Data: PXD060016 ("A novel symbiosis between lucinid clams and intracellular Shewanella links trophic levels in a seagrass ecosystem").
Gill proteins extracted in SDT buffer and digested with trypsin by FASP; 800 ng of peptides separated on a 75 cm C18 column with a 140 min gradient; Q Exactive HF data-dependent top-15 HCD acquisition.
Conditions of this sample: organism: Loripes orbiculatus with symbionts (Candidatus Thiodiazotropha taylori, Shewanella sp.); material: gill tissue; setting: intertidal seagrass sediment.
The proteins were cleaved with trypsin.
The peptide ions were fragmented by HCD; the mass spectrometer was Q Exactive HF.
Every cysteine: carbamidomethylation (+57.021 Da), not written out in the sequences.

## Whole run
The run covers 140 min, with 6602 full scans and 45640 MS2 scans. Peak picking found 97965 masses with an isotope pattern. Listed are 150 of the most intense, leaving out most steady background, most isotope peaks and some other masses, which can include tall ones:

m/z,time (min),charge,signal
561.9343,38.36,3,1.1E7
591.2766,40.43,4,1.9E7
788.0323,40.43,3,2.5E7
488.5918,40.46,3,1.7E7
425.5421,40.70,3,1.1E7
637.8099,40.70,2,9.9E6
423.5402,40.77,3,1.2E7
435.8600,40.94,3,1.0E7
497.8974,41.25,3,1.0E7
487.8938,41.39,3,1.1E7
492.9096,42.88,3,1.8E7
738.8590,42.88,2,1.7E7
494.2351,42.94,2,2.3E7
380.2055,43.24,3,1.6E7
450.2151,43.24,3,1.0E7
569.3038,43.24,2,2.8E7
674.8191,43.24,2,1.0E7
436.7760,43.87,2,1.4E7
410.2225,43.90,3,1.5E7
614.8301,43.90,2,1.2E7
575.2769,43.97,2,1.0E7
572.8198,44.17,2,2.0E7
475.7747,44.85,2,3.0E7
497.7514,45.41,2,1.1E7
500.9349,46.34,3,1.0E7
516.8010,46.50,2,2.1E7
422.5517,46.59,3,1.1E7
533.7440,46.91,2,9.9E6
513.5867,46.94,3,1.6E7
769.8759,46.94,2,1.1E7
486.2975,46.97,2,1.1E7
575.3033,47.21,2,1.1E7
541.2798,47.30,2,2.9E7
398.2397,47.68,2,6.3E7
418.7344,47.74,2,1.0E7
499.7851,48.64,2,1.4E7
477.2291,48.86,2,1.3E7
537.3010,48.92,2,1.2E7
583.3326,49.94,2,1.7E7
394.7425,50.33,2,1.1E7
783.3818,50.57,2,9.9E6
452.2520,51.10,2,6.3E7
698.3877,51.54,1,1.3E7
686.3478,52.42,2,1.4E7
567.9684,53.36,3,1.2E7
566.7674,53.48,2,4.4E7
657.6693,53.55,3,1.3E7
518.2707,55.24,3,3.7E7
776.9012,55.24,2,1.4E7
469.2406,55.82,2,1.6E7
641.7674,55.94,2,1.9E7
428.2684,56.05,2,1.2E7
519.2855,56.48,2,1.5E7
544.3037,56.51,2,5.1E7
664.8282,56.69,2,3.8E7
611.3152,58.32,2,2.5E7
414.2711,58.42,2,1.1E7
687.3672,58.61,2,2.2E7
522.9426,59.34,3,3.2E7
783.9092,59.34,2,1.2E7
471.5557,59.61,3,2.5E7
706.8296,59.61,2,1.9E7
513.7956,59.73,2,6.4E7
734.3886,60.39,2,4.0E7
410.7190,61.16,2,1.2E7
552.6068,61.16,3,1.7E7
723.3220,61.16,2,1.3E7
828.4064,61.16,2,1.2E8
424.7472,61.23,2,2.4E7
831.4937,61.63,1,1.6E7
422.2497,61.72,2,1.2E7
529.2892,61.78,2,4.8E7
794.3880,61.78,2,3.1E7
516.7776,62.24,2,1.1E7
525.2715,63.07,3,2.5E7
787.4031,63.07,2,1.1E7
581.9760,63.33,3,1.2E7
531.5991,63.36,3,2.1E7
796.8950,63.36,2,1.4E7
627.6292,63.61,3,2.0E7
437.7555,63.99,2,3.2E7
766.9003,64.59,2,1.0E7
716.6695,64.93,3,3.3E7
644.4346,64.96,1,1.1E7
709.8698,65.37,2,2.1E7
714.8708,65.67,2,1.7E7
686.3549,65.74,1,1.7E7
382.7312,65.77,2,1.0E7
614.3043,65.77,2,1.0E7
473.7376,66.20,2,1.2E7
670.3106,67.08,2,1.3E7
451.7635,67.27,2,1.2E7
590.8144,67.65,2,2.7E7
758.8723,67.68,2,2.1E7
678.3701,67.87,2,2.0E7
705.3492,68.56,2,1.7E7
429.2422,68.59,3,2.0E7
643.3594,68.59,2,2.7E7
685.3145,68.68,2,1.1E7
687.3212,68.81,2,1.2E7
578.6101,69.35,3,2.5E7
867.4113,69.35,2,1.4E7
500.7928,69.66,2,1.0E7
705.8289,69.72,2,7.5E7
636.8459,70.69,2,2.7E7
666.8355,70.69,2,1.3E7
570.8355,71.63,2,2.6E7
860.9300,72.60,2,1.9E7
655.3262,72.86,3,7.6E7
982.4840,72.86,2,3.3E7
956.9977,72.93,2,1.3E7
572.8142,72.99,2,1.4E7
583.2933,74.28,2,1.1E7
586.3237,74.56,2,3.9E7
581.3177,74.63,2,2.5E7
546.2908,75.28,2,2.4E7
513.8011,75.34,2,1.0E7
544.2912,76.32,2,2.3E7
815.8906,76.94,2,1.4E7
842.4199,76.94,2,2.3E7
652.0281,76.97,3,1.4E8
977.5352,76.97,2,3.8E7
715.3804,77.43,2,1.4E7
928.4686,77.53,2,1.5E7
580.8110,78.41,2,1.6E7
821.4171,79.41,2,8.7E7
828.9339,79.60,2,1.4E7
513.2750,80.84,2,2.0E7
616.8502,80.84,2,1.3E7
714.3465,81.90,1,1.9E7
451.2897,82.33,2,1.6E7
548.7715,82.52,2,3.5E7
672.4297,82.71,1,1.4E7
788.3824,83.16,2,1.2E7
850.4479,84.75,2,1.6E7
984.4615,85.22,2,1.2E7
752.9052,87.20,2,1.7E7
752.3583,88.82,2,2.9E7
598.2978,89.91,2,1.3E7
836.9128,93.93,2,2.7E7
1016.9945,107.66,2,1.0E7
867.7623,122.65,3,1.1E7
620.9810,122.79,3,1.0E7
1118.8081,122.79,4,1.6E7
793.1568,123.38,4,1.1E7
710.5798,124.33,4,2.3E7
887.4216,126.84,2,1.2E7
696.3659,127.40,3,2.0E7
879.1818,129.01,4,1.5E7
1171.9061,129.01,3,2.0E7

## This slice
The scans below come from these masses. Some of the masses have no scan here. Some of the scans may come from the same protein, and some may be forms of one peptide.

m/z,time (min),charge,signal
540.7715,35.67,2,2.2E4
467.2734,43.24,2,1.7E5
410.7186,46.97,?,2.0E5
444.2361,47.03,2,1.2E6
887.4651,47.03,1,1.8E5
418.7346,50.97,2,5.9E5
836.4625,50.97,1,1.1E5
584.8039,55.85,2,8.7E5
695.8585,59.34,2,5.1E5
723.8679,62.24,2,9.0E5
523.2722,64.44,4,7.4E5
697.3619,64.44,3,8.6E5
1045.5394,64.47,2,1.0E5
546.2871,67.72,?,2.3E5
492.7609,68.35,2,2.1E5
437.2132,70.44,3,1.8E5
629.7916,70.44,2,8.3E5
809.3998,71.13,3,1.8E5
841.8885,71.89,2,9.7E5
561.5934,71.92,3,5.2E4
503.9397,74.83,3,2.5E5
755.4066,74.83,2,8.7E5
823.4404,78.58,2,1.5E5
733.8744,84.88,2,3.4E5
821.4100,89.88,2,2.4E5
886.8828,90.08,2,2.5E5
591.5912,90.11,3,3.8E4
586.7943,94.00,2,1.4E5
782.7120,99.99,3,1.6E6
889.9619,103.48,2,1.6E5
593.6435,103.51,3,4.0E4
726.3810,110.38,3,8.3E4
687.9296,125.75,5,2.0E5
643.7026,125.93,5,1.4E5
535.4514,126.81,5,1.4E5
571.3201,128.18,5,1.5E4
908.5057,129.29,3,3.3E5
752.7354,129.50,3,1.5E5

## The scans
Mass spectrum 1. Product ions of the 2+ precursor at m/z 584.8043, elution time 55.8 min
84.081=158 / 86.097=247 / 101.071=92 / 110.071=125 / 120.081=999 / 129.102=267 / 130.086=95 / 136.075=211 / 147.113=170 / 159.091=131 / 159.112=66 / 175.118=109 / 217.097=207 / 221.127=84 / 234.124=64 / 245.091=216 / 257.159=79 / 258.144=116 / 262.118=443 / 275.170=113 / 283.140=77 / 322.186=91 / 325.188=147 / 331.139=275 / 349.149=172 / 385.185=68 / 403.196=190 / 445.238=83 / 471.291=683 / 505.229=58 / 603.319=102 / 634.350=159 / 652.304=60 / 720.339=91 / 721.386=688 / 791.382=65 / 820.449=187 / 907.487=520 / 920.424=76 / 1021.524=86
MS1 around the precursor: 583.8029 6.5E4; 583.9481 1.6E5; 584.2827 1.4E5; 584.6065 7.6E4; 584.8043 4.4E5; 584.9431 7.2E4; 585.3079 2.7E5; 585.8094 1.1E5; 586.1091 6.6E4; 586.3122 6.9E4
Putative peptide: FNSVSYPVQK
Assignment confidence: 99%
Protein: LL-diaminopimelate aminotransferase (JAZ07_00125, A0A9E4K995, Candidatus Thiodiazotropha)
Labelled peaks: immonium F (120.081), y6 (721.386), y4 (471.291), y8 (907.487), b2 (262.118), b3-18 (331.139), y1-18 (129.102), b2-17 (245.091), immonium Y (136.075), y7 (820.449), b3 (349.149), y1 (147.113), y5 (634.350), immonium K-17 (84.081), int. PVQ (325.188), y2-17 (258.144), y2 (275.170), y1-17 (130.086), immonium Q (101.071), y9 (1021.524), y8-18(2+) (445.238), y2-18 (257.159), a2 (234.124)

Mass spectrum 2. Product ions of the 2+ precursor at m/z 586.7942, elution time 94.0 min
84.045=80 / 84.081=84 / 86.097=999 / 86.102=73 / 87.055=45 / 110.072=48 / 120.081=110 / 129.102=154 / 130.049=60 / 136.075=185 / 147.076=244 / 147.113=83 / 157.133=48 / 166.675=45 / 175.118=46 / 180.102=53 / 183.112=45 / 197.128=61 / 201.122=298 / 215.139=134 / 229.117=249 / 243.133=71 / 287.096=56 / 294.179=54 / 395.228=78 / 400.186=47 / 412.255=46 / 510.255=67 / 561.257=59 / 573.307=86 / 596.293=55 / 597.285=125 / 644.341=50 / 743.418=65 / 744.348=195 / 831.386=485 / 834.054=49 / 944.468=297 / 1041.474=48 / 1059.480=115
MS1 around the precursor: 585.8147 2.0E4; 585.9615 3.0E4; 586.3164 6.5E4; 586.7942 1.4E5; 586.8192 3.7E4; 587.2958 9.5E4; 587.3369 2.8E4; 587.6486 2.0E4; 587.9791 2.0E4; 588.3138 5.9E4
Putative peptide: LDLSFSDTFK
Assignment confidence: 99%
Protein: Glucose-6-phosphate 1-dehydrogenase (zwf, A0A2T3GYH5, Shewanella algae)
Labelled peaks: immonium L/I (86.097), y7 (831.386), a2 (201.122), y8 (944.468), b2 (229.117), y6 (744.348), y1-18 (129.102), y5 (597.285), y9 (1059.480), immonium F (120.081), immonium K-17 (84.081), y1 (147.113), y3 (395.228), y4 (510.255), y2 (294.179), y9-18 (1041.474)

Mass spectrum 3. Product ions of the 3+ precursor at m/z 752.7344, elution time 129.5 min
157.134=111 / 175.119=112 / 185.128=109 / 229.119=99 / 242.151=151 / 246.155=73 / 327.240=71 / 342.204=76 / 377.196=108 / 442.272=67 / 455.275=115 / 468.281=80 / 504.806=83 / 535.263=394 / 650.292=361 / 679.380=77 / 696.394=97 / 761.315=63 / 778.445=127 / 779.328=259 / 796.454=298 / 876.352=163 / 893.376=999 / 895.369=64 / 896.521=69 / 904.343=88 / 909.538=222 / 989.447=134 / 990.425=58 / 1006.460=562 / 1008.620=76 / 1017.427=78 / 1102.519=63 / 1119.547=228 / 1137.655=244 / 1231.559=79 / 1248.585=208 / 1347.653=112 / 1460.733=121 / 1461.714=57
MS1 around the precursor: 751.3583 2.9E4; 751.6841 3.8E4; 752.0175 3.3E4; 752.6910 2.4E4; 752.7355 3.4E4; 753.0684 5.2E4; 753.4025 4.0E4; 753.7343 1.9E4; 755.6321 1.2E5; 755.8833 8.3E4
Putative peptide: LAGLSPASVIVEILNEDGTMAR
Assignment confidence: 99%
Protein: 3,4-dihydroxy-2-butanone 4-phosphate synthase (JAZ07_22965, A0A9E4N845, Candidatus Thiodiazotropha)
Labelled peaks: y8 (893.376), y9 (1006.460), y5 (535.263), y6 (650.292), b9 (796.454), y7 (779.328), b12 (1137.655), y10 (1119.547), b10 (909.538), y11 (1248.585), y8-17 (876.352), b3 (242.151), b9-18 (778.445), y13 (1460.733), y12 (1347.653), y1 (175.119), a2 (157.134), b2 (185.128), y3 (377.196), int. VE (229.119), int. PASVI (468.281), y11-17 (1231.559), b8-18 (679.380), int. IVE (342.204), y2 (246.155), y7-18 (761.315), y10-17 (1102.519)

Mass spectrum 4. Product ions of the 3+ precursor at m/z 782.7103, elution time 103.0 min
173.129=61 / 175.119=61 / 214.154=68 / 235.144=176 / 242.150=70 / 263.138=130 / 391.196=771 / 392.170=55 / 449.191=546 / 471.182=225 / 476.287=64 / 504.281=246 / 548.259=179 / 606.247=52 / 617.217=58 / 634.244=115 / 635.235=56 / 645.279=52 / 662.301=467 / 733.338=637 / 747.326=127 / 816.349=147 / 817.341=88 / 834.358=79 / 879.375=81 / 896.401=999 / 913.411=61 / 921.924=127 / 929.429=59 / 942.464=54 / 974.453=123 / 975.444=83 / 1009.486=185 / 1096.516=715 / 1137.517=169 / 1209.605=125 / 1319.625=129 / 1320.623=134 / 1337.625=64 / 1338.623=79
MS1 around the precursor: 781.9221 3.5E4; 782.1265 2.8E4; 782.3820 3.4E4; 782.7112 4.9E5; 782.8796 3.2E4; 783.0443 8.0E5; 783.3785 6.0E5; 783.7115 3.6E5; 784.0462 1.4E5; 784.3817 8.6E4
Putative peptide: unidentified

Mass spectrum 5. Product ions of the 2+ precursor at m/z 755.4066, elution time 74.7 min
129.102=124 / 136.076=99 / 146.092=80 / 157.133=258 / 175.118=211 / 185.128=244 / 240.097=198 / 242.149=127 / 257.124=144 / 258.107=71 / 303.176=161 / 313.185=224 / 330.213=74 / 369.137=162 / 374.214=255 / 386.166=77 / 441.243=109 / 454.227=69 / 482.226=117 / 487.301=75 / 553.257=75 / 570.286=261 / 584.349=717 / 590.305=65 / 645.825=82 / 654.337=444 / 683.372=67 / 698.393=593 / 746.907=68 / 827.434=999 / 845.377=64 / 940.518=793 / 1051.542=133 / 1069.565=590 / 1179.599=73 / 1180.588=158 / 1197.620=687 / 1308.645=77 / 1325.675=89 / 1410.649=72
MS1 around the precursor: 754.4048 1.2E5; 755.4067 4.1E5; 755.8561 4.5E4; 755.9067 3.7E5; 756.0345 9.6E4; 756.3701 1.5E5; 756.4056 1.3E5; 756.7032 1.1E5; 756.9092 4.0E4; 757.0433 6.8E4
Putative peptide: ALQQEIENPLAQR
Assignment confidence: 99%
Labelled peaks: y7 (827.434), y8 (940.518), y5 (584.349), y10 (1197.620), y6 (698.393), y9 (1069.565), y11-18(2+) (654.337), b5 (570.286), a2 (157.133), y3 (374.214), b2 (185.128), b3 (313.185), y1 (175.118), int. QE-18 (240.097), y2 (303.176), y10-17 (1180.588), int. QQ (257.124), y9-18 (1051.542), int. LQ (242.149), b4 (441.243), y11 (1325.675), int. QQE (386.166), y11-17 (1308.645), y4 (487.301), b5-17 (553.257), y10-18 (1179.599), int. QE (258.107), int. IENP (454.227), b6 (683.372), y10-18(2+) (590.305)

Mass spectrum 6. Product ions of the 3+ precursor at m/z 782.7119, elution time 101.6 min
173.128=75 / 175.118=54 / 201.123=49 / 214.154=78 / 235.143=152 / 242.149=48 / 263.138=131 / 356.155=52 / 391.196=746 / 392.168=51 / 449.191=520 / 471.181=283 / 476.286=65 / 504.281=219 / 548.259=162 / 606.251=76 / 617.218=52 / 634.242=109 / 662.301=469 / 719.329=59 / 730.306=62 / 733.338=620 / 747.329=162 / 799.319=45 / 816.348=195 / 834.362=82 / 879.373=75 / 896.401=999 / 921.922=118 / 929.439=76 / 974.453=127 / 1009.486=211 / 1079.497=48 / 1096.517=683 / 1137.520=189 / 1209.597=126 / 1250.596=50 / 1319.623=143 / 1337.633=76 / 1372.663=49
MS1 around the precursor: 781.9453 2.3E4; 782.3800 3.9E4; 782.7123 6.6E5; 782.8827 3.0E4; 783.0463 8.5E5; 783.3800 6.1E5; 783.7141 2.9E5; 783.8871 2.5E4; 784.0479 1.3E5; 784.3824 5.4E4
Putative peptide: no peptide assigned

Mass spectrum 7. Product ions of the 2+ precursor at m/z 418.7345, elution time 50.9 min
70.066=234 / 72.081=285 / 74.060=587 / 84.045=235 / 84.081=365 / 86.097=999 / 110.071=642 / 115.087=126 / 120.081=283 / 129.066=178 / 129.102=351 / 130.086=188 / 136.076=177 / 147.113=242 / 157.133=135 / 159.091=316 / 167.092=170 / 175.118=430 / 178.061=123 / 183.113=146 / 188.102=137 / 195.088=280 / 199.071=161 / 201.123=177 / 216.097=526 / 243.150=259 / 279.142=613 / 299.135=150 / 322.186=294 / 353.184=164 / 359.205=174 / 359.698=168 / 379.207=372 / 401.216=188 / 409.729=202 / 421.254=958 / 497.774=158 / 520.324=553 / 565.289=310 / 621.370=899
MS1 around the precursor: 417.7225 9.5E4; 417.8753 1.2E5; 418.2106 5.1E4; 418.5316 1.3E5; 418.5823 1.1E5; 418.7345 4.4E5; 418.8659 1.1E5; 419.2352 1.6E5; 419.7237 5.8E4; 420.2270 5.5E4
Putative peptide: TNTVVFR
Assignment confidence: 90%
Labelled peaks: y3 (421.254), y5 (621.370), a1 (74.060), y4 (520.324), b2 (216.097), y1 (175.118), y2 (322.186), immonium V (72.081), immonium F (120.081), parent-18(2+) (409.729), int. TV (201.123), y6-18(2+) (359.205), y6-17(2+) (359.698), b2-17 (199.071), b3-18 (299.135), int. TV-18 (183.113), a2 (188.102)

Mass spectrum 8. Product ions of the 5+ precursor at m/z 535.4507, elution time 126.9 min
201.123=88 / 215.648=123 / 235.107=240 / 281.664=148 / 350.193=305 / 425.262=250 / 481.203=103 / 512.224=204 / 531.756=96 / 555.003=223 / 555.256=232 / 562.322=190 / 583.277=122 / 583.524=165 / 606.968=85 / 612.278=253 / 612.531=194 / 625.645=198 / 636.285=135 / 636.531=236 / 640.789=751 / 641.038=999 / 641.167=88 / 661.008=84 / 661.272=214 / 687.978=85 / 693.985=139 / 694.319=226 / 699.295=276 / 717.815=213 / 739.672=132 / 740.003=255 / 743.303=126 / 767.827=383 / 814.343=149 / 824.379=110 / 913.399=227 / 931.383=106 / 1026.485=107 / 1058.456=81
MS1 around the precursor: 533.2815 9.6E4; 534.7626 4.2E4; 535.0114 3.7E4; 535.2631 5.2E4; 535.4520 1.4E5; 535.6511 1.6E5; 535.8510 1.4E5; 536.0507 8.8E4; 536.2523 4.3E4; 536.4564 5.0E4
Putative peptide: IDDIHFDAVIHDSHDEDHHHLR
Assignment confidence: 90%
Protein: Elongation factor G (JAZ07_20905, A0A9E4N793, Candidatus Thiodiazotropha)
Labelled peaks: y12(2+) (767.827), y5(2+) (350.193), y11(2+) (699.295), y18(3+) iso1 (740.003), y3 (425.262), y17(3+) iso1 (694.319), y12(3+) (512.224), y4 (562.322), y4(2+) (281.664), y17(3+) (693.985), y18(3+) (739.672), y13(2+) (824.379), b9 (1026.485), int. DDIH (481.203), a2 (201.123)

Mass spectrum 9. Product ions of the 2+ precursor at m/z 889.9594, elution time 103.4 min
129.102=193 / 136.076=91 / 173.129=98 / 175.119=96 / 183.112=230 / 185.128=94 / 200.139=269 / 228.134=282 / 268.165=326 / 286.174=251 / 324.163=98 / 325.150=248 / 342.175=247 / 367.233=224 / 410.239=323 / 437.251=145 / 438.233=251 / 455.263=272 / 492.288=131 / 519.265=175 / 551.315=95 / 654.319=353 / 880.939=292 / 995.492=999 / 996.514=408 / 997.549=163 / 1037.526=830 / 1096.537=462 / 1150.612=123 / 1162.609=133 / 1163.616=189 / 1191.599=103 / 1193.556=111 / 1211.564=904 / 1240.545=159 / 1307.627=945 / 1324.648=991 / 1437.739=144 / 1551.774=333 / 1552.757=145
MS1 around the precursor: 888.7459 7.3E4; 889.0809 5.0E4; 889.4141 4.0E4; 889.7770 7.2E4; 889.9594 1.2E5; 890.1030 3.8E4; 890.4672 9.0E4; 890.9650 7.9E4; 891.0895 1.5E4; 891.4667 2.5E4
Putative peptide: QVNIIDTPGYADFLGR
Assignment confidence: 99%
Protein: Elongation factor G (JAZ07_20905, A0A9E4N793, Candidatus Thiodiazotropha)
Labelled peaks: y9 (995.492), y12 (1324.648), y12-17 (1307.627), y11 (1211.564), y10 (1096.537), y12-17(2+) (654.319), y14 (1551.774), parent-18(2+) (880.939), b2 (228.134), b4 (455.263), a2 (200.139), b4-17 (438.233), b3-17 (325.150), b3 (342.175), b4-18 (437.251), y13 (1437.739), y4 (492.288), y11-18 (1193.556), b3-18 (324.163), y1 (175.119), b5-17 (551.315), immonium Y (136.076)

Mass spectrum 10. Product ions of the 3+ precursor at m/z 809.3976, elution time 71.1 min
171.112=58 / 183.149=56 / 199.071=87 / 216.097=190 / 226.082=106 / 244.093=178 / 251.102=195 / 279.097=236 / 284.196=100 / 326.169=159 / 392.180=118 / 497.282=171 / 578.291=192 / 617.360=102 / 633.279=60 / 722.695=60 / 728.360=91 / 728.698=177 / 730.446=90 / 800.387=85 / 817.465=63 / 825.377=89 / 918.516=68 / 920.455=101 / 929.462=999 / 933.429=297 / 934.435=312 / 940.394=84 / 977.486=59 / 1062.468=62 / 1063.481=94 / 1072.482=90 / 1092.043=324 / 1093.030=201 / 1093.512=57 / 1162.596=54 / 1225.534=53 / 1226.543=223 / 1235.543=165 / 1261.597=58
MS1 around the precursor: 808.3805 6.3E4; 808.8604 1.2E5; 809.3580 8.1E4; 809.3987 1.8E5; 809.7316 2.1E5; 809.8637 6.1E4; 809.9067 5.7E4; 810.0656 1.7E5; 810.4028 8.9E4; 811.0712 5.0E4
Putative peptide: NEPLDPRPSEEEDTSLTANALK
Assignment confidence: 90%
Protein: Metalloregulator ArsR/SmtB family transcription factor (JAZ07_23245, A0A9E4T8N0, Candidatus Thiodiazotropha)
Labelled peaks: y17(2+) (929.462), y20(2+) (1092.043), a2 (216.097), b2 (244.093), y20(3+) iso1 (728.698), int. PLD (326.169), b2-18 (226.082), y6 (617.360), y17-18(2+) (920.455), y20(3+) (728.360), y7 (730.446), y9 (918.516), y11 (1162.596)

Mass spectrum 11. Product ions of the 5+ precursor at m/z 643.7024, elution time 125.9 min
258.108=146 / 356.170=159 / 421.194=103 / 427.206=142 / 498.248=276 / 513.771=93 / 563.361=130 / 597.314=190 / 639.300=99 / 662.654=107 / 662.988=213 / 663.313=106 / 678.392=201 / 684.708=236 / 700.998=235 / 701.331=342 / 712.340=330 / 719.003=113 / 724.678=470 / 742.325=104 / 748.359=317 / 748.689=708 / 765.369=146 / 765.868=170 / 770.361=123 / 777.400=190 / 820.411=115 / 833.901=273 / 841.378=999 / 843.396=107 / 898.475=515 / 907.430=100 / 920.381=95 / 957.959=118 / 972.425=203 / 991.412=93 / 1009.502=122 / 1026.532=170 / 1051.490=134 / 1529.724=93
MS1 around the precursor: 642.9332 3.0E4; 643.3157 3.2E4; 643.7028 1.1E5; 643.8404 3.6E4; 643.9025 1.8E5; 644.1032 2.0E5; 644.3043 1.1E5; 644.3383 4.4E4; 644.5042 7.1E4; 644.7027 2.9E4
Putative peptide: AFHAAVDEMAADATFHGYGPEQGYDFLRK
Assignment confidence: 99%
Protein: LL-diaminopimelate aminotransferase (JAZ07_00125, A0A9E4K995, Candidatus Thiodiazotropha)
Labelled peaks: b8 (841.378), y20(3+) iso1 (748.689), y7 (898.475), y19(3+) (724.678), y18(3+) iso1 (701.331), b7 (712.340), y20(3+) (748.359), b5 (498.248), y14(2+) (833.901), y18(3+) (700.998), y17(3+) iso1 (662.988), b9 (972.425), y5 (678.392), b6 (597.314), y8 (1026.532), y13(2+) iso1 (765.868), b3 (356.170), int. EQ (258.108), y13(2+) (765.369), b4 (427.206), y4 (563.361), y8-17 (1009.502), y16(2+) (957.959), y17(3+) (662.654), b8(2+) (421.194), y15(2+) (907.430), y13 (1529.724), y8(2+) (513.771)

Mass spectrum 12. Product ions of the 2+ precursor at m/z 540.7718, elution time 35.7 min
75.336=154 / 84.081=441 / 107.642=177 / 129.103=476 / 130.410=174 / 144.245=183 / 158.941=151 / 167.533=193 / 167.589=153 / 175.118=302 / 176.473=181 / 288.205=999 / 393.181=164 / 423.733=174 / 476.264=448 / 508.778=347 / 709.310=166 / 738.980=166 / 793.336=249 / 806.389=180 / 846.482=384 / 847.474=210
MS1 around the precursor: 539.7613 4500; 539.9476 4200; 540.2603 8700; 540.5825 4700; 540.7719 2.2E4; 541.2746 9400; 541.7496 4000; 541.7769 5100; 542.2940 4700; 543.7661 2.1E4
Putative peptide: none found

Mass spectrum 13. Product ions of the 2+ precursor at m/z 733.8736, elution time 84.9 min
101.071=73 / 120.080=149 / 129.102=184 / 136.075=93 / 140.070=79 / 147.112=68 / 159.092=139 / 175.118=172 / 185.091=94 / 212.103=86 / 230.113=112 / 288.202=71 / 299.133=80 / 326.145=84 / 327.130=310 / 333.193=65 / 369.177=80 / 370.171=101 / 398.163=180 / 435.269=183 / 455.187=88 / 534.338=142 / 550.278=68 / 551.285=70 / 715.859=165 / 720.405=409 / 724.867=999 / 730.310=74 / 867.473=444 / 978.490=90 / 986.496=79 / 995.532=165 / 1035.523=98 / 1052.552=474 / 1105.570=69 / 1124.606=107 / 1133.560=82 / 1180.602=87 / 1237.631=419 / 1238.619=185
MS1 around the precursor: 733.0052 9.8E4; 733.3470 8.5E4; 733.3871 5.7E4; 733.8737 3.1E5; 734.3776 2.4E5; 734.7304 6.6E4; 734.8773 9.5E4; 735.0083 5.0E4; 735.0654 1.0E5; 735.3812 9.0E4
Putative peptide: QTGGAGQFGEVFLR
Assignment confidence: 99%
Protein: Elongation factor G (JAZ07_20905, A0A9E4N793, Candidatus Thiodiazotropha)
Labelled peaks: parent-18(2+) (724.867), y9 (1052.552), y7 (867.473), y12 (1237.631), y6 (720.405), b4-17 (327.130), y3 (435.269), b5-17 (398.163), y1 (175.118), y8 (995.532), immonium F (120.080), y4 (534.338), b2 (230.113), y9-17 (1035.523), b6-17 (455.187), y11 (1180.602), b2-18 (212.103), b4-18 (326.145), b8-17 (730.310), a1 (101.071), y2 (288.202), y10-18 (1105.570)

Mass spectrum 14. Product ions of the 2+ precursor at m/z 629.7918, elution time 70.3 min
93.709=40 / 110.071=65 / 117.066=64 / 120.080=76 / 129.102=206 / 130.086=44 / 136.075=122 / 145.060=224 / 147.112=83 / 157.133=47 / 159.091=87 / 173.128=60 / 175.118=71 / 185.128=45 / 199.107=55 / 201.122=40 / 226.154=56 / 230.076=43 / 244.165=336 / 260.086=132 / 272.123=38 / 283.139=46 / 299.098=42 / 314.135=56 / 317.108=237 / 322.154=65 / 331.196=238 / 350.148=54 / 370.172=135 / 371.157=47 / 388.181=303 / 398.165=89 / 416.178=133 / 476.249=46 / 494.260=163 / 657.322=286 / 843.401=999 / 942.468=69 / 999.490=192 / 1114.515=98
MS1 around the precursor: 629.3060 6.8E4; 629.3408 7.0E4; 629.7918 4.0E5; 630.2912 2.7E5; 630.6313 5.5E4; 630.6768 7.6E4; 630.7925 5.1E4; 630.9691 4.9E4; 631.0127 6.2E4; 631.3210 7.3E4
Putative peptide: SGDGVWYYSPK
Assignment confidence: 99%
Protein: Class 1 protein (porA, A0A379Z2C6, Shewanella algae)
Labelled peaks: y6 (843.401), y2 (244.165), a5 (388.181), y5 (657.322), y3 (331.196), b4 (317.108), b2 (145.060), y1-18 (129.102), y8 (999.490), y4 (494.260), b5 (416.178), b3 (260.086), immonium Y (136.075), y9 (1114.515), b5-18 (398.165), immonium W (159.091), y1 (147.112), y7 (942.468), int. WY-28 (322.154), a2 (117.066), y2-18 (226.154), int. WY (350.148), y4-18 (476.249), y1-17 (130.086), int. GDG (230.076), b4-18 (299.098), int. DGV (272.123)

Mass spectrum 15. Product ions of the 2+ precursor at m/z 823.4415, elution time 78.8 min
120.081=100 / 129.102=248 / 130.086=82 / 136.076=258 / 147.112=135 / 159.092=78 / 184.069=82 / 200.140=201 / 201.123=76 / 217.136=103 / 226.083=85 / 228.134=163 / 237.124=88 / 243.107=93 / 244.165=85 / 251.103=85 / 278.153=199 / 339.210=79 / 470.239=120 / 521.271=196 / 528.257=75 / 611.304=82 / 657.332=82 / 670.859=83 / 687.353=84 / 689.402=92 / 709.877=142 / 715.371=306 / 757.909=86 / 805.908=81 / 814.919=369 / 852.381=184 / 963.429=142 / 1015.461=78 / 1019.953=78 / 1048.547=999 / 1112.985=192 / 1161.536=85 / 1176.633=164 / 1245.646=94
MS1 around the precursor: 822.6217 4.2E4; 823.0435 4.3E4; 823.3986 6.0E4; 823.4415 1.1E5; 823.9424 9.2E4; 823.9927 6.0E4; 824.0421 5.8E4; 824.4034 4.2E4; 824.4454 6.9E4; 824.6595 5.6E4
Putative peptide: unassigned

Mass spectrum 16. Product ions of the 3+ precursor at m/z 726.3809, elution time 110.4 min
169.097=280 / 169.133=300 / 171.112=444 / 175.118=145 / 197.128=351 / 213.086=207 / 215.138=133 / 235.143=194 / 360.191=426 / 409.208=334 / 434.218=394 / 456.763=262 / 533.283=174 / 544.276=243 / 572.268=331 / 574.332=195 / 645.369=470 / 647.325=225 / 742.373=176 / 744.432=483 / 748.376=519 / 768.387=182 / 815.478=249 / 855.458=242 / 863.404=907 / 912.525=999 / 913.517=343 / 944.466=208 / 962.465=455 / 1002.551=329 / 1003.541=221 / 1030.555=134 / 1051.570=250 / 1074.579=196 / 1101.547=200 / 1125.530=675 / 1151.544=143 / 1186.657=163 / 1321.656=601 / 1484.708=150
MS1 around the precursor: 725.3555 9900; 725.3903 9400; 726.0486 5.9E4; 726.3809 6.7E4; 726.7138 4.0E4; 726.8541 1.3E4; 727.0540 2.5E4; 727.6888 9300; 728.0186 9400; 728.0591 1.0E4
Putative peptide: VAIPDPVYPVYVDTNVMAGR with an M+1 precursor
Assignment confidence: 99%
Protein: LL-diaminopimelate aminotransferase (JAZ07_00125, A0A9E4K995, Candidatus Thiodiazotropha)
Labelled peaks: y8 (863.404), y10 (1125.530), y12 (1321.656), y7 (748.376), y9 (962.465), b2 (171.112), int. PVY (360.191), y4 (434.218), int. PV (197.128), int. PDPV (409.208), int. PDPVY (572.268), int. PV-28 (169.133), b10 (1051.570), b8 (855.458), y6 (647.325), y9-18 (944.466), int. PD (213.086), y5 (533.283), y13 (1484.708), y1 (175.118)

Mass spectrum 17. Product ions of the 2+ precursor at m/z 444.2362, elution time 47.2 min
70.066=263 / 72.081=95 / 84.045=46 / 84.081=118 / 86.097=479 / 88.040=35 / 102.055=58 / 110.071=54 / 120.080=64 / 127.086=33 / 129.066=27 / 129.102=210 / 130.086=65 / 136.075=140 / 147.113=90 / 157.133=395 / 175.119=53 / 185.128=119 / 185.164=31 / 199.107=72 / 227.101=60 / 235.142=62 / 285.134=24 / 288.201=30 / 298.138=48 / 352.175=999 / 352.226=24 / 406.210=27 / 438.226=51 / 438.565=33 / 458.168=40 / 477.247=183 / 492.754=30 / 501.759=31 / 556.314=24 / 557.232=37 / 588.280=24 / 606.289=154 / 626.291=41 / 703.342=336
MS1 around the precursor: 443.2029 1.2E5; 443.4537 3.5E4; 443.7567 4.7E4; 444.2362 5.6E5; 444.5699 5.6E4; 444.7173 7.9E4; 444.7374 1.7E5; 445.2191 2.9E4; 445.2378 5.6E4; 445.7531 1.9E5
Putative peptide: ALPEACVK
Assignment confidence: 90%
Protein: LL-diaminopimelate aminotransferase (JAZ07_00125, A0A9E4K995, Candidatus Thiodiazotropha)
Labelled peaks: y6(2+) (352.175), immonium L/I (86.097), a2 (157.133), y6 (703.342), immonium P (70.066), y1-18 (129.102), y4 (477.247), y5 (606.289), b2 (185.128), immonium K-17 (84.081), immonium V (72.081), y1 (147.113), int. PE-28 (199.107), y1-17 (130.086), int. PE (227.101), immonium E (102.055), int. PEA (298.138), immonium E-18 (84.045), int. PEAC (458.168), y3 (406.210), y5-18 (588.280)

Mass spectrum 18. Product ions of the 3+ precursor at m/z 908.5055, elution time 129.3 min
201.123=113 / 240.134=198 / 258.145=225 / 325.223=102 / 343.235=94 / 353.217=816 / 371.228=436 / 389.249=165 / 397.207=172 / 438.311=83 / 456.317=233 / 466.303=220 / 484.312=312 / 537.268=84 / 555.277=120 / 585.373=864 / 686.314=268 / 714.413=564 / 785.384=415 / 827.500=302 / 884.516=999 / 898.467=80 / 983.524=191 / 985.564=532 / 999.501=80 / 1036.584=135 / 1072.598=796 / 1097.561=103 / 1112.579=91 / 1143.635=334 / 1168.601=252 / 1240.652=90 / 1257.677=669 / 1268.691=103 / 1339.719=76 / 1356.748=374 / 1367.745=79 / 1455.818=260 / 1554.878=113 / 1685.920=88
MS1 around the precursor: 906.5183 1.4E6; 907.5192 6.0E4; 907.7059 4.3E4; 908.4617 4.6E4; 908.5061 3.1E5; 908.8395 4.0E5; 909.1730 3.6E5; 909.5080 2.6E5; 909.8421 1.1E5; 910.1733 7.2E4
Putative peptide: GISILPAVESAMVVVNASTGIEPVTIR
Assignment confidence: 99%
Protein: Elongation factor G (JAZ07_20905, A0A9E4N793, Candidatus Thiodiazotropha)
Labelled peaks: y8 (884.516), y5 (585.373), b4-18 (353.217), y10 (1072.598), y12 (1257.677), y6 (714.413), y9 (985.564), b4 (371.228), y13 (1356.748), y11 (1143.635), b5 (484.312), y7 (827.500), y14 (1455.818), a5 (456.317), b3 (258.145), b5-18 (466.303), b3-18 (240.134), int. PAVE (397.207), y3 (389.249), int. PAVESA (555.277), int. IS (201.123), y15 (1554.878), b13 (1268.691), a4 (343.235), y12-17 (1240.652), y16 (1685.920), b14 (1367.745), y13-17 (1339.719)

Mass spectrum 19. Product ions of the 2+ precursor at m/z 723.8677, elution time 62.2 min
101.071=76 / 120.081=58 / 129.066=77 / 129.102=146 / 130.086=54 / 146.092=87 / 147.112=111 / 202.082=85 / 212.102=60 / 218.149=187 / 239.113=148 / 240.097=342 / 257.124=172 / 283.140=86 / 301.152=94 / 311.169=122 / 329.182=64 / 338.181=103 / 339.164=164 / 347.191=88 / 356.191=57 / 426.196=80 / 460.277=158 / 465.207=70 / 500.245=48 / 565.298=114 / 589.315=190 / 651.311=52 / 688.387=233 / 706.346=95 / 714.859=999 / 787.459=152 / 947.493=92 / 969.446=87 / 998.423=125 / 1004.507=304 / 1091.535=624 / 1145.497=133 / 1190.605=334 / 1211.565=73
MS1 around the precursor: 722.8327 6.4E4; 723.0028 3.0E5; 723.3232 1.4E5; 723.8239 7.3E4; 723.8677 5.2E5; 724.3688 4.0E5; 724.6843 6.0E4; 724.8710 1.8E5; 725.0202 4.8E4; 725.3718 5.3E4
Putative peptide: QQVSGCVVELEAK
Assignment confidence: 99%
Protein: OsmC family protein (JAZ07_10915, A0A9E4KD25, Candidatus Thiodiazotropha)
Labelled peaks: parent-18(2+) (714.859), y10 (1091.535), b2-17 (240.097), y11 (1190.605), y9 (1004.507), y6 (688.387), y5 (589.315), y2 (218.149), b2 (257.124), b3-17 (339.164), y4 (460.277), y7 (787.459), b2-18 (239.113), y1-18 (129.102), y1 (147.112), b3-18 (338.181), y8 (947.493), y3 (347.191), b9-18 (969.446), b4-17 (426.196), a1 (101.071), b11-18 (1211.565), y3-18 (329.182), b3 (356.191), y1-17 (130.086), b5 (500.245)

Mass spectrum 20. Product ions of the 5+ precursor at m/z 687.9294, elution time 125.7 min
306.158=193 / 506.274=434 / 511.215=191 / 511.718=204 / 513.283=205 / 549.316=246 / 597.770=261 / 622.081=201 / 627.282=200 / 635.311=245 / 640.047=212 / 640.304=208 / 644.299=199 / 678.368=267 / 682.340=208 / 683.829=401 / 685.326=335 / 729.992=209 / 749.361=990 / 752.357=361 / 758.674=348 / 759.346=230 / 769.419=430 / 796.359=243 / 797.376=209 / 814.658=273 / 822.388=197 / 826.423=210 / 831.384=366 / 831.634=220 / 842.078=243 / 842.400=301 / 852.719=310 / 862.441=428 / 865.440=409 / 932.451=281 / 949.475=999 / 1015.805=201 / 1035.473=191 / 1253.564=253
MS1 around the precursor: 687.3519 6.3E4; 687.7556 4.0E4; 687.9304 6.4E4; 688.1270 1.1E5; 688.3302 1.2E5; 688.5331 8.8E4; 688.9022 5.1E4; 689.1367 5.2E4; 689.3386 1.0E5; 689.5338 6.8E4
Putative peptide: LSDALHKLEDEDPCFHVEHNVSLNETVMR with an M+1 precursor
Assignment confidence: 65%
Next best: LSDALHKLEDEDPCFHVEHN(deam)VSLNETVMR [20%]
Protein: Elongation factor G (JAZ07_20905, A0A9E4N793, Candidatus Thiodiazotropha)
Labelled peaks, assuming the first: y8 (949.475), y6 (749.361), y4 (506.274), y7 (862.441), b12(2+) (683.829), y8-17 (932.451), y5 (635.311), b20(3+) (796.359), y2 (306.158)

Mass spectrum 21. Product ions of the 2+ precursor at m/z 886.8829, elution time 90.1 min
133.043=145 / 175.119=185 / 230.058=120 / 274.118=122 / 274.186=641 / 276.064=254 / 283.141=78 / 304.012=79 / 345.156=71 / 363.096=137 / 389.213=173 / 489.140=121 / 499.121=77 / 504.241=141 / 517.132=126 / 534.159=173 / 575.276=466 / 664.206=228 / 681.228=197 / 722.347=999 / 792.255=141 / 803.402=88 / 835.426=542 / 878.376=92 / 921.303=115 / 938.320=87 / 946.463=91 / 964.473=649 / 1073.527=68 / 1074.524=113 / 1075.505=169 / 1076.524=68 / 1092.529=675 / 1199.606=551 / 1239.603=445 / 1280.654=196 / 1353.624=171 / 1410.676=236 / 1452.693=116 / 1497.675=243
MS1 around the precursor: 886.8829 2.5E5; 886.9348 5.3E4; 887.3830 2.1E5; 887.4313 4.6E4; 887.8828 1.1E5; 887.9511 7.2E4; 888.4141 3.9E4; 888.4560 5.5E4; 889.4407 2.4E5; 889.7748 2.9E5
Putative peptide: CDSGNFQEIFADDVR
Assignment confidence: 99%
Protein: LL-diaminopimelate aminotransferase (JAZ07_00125, A0A9E4K995, Candidatus Thiodiazotropha)
Labelled peaks: y6 (722.347), y9 (1092.529), y8 (964.473), y2 (274.186), y7 (835.426), y5 (575.276), y10 (1239.603), b2 (276.064), y13 (1497.675), y12 (1410.676), b6-17 (664.206), b6 (681.228), y1 (175.119), y3 (389.213), b5 (534.159), y11 (1353.624), y9-17 (1075.505), a1 (133.043), b7-17 (792.255), y4 (504.241), b3 (363.096), b5-17 (517.132), b8-17 (921.303), y9-18 (1074.524), parent-17(2+) (878.376), y8-18 (946.463), b8 (938.320)

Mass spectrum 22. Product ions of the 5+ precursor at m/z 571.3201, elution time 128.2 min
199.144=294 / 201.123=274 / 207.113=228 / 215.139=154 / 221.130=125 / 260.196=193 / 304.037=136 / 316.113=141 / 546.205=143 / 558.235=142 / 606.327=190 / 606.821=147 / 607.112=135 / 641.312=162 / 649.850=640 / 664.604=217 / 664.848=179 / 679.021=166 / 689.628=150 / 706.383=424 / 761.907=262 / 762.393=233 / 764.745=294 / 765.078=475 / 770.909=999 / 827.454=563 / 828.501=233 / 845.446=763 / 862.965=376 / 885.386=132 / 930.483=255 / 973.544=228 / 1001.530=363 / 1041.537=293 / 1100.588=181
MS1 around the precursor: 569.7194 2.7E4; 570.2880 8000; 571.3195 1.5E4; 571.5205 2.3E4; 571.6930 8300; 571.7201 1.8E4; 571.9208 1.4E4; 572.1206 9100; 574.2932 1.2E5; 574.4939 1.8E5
Putative peptide: VVAYKPLLDEAIELSTHKPQSCIIK
Assignment confidence: 99%
Protein: AMP-binding protein (JAZ07_13760, A0A9E4N4D8, Candidatus Thiodiazotropha)
Labelled peaks: y13(2+) (770.909), y7 (845.446), y11(2+) (649.850), y14(2+) (827.454), y20(3+) iso1 (765.078), y12(2+) (706.383), y15(2+) (862.965), b2 (199.144), y20(3+) (764.745), y18(2+) (1041.537), int. LS (201.123), y13-18(2+) (761.907), y13-17(2+) (762.393), y8 (973.544), y2 (260.196), y10(2+) (606.327), int. DEA (316.113)

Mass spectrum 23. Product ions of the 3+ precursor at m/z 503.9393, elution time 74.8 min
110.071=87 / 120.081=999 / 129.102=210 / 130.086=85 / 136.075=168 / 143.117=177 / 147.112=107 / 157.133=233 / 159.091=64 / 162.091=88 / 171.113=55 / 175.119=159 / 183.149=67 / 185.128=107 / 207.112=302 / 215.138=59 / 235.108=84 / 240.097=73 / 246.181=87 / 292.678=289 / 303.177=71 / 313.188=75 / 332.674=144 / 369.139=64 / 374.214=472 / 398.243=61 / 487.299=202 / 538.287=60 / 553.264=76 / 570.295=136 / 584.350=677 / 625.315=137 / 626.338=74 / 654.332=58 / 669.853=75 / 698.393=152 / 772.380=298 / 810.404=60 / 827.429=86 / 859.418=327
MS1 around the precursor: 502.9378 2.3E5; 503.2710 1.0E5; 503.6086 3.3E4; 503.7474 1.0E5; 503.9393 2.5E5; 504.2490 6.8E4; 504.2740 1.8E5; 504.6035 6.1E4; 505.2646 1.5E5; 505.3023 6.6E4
The same neutral mass as scan 5, at another charge and at about the same time. Recurring here: that scan's b5, y1, y2, y3, y4, y5, y6 and y7.
Putative peptide: ALQQEIENPLAQR
Assignment confidence: 99%
Labelled peaks: y5 (584.350), y3 (374.214), y5(2+) (292.678), a2 (157.133), y4 (487.299), y1 (175.119), y6 (698.393), b5 (570.295), b2 (185.128), y7 (827.429), b5-17 (553.264), b3 (313.188), y2 (303.177), y7-17 (810.404), y11-18(2+) (654.332)

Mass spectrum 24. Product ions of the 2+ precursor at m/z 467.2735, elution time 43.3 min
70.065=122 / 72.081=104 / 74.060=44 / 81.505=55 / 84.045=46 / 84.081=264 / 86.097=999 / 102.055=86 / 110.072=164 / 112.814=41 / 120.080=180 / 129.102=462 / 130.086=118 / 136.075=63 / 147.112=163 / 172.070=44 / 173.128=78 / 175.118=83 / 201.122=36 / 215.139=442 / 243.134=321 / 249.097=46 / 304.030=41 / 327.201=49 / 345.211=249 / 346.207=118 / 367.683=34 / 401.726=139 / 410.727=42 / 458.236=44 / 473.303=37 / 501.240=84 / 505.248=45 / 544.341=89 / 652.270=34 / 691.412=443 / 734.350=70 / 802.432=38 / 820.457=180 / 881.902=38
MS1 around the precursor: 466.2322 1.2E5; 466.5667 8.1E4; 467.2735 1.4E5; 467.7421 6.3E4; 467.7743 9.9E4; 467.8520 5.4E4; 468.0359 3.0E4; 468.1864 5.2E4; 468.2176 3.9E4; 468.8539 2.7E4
Putative peptide: no confident match

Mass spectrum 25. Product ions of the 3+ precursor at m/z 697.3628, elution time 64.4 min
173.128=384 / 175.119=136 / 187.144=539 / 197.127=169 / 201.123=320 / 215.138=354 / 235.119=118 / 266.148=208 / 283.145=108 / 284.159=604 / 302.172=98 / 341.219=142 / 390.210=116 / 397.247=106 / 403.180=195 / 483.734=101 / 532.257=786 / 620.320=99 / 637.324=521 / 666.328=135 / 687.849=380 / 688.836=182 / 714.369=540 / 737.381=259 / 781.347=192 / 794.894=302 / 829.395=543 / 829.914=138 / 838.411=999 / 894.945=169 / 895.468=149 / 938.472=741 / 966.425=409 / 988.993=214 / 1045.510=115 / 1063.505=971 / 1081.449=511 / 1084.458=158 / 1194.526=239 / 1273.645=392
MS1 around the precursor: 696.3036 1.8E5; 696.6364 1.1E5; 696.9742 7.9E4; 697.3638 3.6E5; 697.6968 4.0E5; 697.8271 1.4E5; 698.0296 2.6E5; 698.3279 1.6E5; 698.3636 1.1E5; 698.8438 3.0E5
Putative peptide: ITSISDVTPIPHN(deam)GCRPPK
Assignment confidence: 99%
Protein: Small ribosomal subunit protein uS11 (rpsK, A0A944M9P0, Candidatus Thiodiazotropha)
Labelled peaks: y15(2+) (838.411), y9 (1063.505), y9(2+) (532.257), y17(2+) (938.472), b3-18 (284.159), y7 (829.395), y6 (714.369), a2 (187.144), y11(2+) (637.324), y11 (1273.645), int. SI-28 (173.128), y12(2+) (687.849), b2 (215.138), int. SI (201.123), y14(2+) (794.894), y13(2+) (737.381), y18(2+) (988.993), int. SISD (403.180), b2-18 (197.127), y16(2+) (894.945), y3 (341.219), int. PH (235.119), b4-18 (397.247), y8(2+) (483.734), b3 (302.172)

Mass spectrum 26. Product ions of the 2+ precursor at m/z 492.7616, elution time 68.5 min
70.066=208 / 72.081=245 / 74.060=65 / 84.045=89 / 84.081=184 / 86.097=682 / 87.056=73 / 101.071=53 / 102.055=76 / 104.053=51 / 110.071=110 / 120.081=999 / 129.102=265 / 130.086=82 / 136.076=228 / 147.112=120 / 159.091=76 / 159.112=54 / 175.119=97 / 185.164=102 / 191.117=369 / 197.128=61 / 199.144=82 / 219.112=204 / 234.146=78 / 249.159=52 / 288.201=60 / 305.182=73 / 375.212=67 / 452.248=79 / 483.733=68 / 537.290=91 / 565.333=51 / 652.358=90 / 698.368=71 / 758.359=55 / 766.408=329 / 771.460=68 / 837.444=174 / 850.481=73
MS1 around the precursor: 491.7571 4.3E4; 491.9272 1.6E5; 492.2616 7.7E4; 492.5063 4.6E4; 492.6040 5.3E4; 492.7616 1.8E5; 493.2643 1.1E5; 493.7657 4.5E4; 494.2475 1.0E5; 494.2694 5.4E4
Putative peptide: FANSLFASK
Assignment confidence: 99%
Protein: Glucose-6-phosphate 1-dehydrogenase (zwf, A0A2T3GYH5, Shewanella algae)
Labelled peaks: immonium F (120.081), immonium L/I (86.097), a2 (191.117), y7 (766.408), y1-18 (129.102), b2 (219.112), immonium K-17 (84.081), y8 (837.444), y1 (147.112), y6 (652.358), y1-17 (130.086), y4 (452.248), y2 (234.146), y3 (305.182), immonium N (87.056), y5 (565.333)

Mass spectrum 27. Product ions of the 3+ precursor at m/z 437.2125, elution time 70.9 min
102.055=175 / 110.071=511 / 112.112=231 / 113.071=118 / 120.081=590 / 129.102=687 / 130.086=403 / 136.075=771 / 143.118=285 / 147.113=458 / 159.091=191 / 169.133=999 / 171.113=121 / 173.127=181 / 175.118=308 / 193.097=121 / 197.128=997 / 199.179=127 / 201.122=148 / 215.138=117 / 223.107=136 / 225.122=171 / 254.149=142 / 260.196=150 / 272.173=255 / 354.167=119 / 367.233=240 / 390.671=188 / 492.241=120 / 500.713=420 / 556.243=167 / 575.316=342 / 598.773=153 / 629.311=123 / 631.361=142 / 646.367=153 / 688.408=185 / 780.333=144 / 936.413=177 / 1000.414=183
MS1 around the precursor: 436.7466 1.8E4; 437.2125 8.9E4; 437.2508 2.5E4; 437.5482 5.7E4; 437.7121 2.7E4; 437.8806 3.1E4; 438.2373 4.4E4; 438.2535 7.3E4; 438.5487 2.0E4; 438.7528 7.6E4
Putative peptide: unassigned

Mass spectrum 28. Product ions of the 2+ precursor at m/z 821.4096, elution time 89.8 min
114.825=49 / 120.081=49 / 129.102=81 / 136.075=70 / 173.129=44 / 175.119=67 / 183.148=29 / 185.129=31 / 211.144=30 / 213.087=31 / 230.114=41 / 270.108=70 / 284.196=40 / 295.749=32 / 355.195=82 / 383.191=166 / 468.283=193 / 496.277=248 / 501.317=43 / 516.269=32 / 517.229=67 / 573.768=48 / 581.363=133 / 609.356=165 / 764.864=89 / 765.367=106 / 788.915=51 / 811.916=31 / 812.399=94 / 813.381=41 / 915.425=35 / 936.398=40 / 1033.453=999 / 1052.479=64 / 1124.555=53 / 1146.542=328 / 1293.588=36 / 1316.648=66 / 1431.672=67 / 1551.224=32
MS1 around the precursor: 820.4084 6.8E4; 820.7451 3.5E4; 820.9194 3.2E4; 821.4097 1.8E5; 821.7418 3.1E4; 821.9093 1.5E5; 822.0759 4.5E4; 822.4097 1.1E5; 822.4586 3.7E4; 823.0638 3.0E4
Putative peptide: LPDGILPCCDVINR
Assignment confidence: 99%
Protein: Methanol/ethanol family PQQ-dependent dehydrogenase (JAZ07_16080, A0A9E4U5B3, Candidatus Thiodiazotropha)
Labelled peaks: y8 (1033.453), y9 (1146.542), b5 (496.277), a5 (468.283), b4 (383.191), b6 (609.356), a6 (581.363), y13(2+) iso1 (765.367), parent-18(2+) (812.399), y13(2+) (764.864), a4 (355.195), int. PDG (270.108), y1 (175.119), y8(2+) (517.229), y12 (1431.672), y11 (1316.648), y9(2+) (573.768), y4 (501.317), int. GIL (284.196), y7 (936.398), int. PD (213.087), b2 (211.144), a2 (183.148)

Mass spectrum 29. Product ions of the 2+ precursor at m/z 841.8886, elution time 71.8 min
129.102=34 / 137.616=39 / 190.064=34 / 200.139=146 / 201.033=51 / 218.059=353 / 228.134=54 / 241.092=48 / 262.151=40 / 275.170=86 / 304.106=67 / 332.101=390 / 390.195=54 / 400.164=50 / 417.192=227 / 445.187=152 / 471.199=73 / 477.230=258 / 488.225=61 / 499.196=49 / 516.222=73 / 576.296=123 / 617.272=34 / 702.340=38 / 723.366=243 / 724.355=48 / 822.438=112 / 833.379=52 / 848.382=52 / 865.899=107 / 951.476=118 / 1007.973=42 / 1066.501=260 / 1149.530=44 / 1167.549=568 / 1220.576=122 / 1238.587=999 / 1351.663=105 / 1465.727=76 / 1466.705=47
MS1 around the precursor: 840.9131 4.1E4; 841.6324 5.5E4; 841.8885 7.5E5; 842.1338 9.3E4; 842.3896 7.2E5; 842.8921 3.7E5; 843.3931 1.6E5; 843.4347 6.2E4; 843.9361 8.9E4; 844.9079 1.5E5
Putative peptide: GCNIATDEVFVSDGAK
Assignment confidence: 99%
Protein: LL-diaminopimelate aminotransferase (JAZ07_00125, A0A9E4K995, Candidatus Thiodiazotropha)
Labelled peaks: y12 (1238.587), y11 (1167.549), b3 (332.101), b2 (218.059), y10 (1066.501), y5 (477.230), y7 (723.366), a4 (417.192), b4 (445.187), y2-18 (200.139), y6 (576.296), y12-18 (1220.576), y9 (951.476), y8 (822.438), y13 (1351.663), y3 (275.170), b5 (516.222), a3 (304.106), a5 (488.225), int. NI (228.134), y4 (390.195), parent-17(2+) (833.379), b5-17 (499.196), y14-18(2+) (724.355), y11-18 (1149.530), b6 (617.272), y1-18 (129.102), a2 (190.064)

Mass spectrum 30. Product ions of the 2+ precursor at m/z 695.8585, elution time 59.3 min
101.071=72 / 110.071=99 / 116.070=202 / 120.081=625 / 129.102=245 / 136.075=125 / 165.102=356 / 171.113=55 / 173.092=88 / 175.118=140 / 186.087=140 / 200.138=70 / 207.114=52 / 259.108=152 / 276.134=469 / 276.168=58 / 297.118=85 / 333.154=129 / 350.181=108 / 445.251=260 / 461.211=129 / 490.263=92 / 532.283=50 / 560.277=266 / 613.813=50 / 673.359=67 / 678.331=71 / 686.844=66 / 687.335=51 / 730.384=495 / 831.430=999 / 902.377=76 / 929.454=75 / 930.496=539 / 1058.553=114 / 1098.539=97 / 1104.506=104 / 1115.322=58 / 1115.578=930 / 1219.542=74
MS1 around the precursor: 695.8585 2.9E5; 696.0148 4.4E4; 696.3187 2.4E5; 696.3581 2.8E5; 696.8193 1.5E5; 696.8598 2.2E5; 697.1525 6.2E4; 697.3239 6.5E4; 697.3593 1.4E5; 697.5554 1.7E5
Putative peptide: FQGQVTGIDGNVR
Assignment confidence: 99%
Labelled peaks: b8 (831.430), y11 (1115.578), immonium F (120.081), y9 (930.496), y7 (730.384), b2 (276.134), b5 (560.277), y4 (445.251), b2-17 (259.108), y1 (175.118), int. QG (186.087), b3 (333.154), b4 (461.211), y10 (1058.553), y11-17 (1098.539), immonium Q (101.071), y6 (673.359), parent-18(2+) (686.844), int. GI (171.113), parent-17(2+) (687.335), y12-17(2+) (613.813), a5 (532.283)

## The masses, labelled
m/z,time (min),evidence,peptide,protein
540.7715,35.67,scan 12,no label,-
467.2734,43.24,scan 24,no label,-
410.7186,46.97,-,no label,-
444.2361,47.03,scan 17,ALPEACVK,LL-diaminopimelate aminotransferase (A0A9E4K995)
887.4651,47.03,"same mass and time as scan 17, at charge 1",ALPEACVK,LL-diaminopimelate aminotransferase (A0A9E4K995)
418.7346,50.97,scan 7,TNTVVFR,-
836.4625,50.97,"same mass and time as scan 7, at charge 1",TNTVVFR,-
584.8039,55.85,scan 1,FNSVSYPVQK,LL-diaminopimelate aminotransferase (A0A9E4K995)
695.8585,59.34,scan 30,FQGQVTGIDGNVR,-
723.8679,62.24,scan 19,QQVSGCVVELEAK,OsmC family protein (A0A9E4KD25)
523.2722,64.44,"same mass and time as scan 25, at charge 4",ITSISDVTPIPHN(deam)GCRPPK,rpsK
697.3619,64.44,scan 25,ITSISDVTPIPHN(deam)GCRPPK,rpsK
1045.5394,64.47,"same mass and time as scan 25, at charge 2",ITSISDVTPIPHN(deam)GCRPPK,rpsK
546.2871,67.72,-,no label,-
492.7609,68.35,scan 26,FANSLFASK,zwf
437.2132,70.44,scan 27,no label,-
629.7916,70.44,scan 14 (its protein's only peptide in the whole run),SGDGVWYYSPK,porA (rests on one peptide)
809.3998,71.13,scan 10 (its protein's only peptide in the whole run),NEPLDPRPSEEEDTSLTANALK,Metalloregulator ArsR/SmtB family transcription factor (A0A9E4T8N0) (rests on one peptide)
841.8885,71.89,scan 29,GCNIATDEVFVSDGAK,LL-diaminopimelate aminotransferase (A0A9E4K995)
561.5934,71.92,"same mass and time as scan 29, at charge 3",GCNIATDEVFVSDGAK,LL-diaminopimelate aminotransferase (A0A9E4K995)
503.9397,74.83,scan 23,ALQQEIENPLAQR,-
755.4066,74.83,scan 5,ALQQEIENPLAQR,-
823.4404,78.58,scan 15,no label,-
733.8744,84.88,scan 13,QTGGAGQFGEVFLR,Elongation factor G (A0A9E4N793)
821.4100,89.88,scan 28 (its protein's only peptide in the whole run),LPDGILPCCDVINR,Methanol/ethanol family PQQ-dependent dehydrogenase (A0A9E4U5B3) (rests on one peptide)
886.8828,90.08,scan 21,CDSGNFQEIFADDVR,LL-diaminopimelate aminotransferase (A0A9E4K995)
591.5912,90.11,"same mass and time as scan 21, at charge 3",CDSGNFQEIFADDVR,LL-diaminopimelate aminotransferase (A0A9E4K995)
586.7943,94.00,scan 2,LDLSFSDTFK,zwf
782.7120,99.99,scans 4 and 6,no label,-
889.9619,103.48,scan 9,QVNIIDTPGYADFLGR,Elongation factor G (A0A9E4N793)
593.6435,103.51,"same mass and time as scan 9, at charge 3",QVNIIDTPGYADFLGR,Elongation factor G (A0A9E4N793)
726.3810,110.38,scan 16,VAIPDPVYPVYVDTNVMAGR with an M+1 precursor,LL-diaminopimelate aminotransferase (A0A9E4K995)
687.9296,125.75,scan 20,LSDALHKLEDEDPCFHVEHNVSLNETVMR with an M+1 precursor (uncertain),Elongation factor G (A0A9E4N793)
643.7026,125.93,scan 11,AFHAAVDEMAADATFHGYGPEQGYDFLRK,LL-diaminopimelate aminotransferase (A0A9E4K995)
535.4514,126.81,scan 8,IDDIHFDAVIHDSHDEDHHHLR,Elongation factor G (A0A9E4N793)
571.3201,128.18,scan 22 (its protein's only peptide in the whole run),VVAYKPLLDEAIELSTHKPQSCIIK,AMP-binding protein (A0A9E4N4D8) (rests on one peptide)
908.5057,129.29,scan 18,GISILPAVESAMVVVNASTGIEPVTIR,Elongation factor G (A0A9E4N793)
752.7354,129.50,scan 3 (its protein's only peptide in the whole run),LAGLSPASVIVEILNEDGTMAR,"3,4-dihydroxy-2-butanone 4-phosphate synthase (A0A9E4N845) (rests on one peptide)"

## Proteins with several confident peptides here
- Scans 1, 11, 16, 17, 21 and 29: 6 peptides of LL-diaminopimelate aminotransferase (JAZ07_00125, A0A9E4K995, Candidatus Thiodiazotropha). These scans cover residues 31-67, 78-128 and 274-283 of its 390 residues.
- Scans 2 and 26: 2 peptides of Glucose-6-phosphate 1-dehydrogenase (zwf, A0A2T3GYH5, Shewanella algae). These scans cover residues 193-201 and 405-414 of its 490 residues.
- Scans 8, 9, 13, 18 and 20: 5 peptides of Elongation factor G (JAZ07_20905, A0A9E4N793, Candidatus Thiodiazotropha). These scans cover residues 75-117, 363-384, 408-436 and 484-497 of its 606 residues.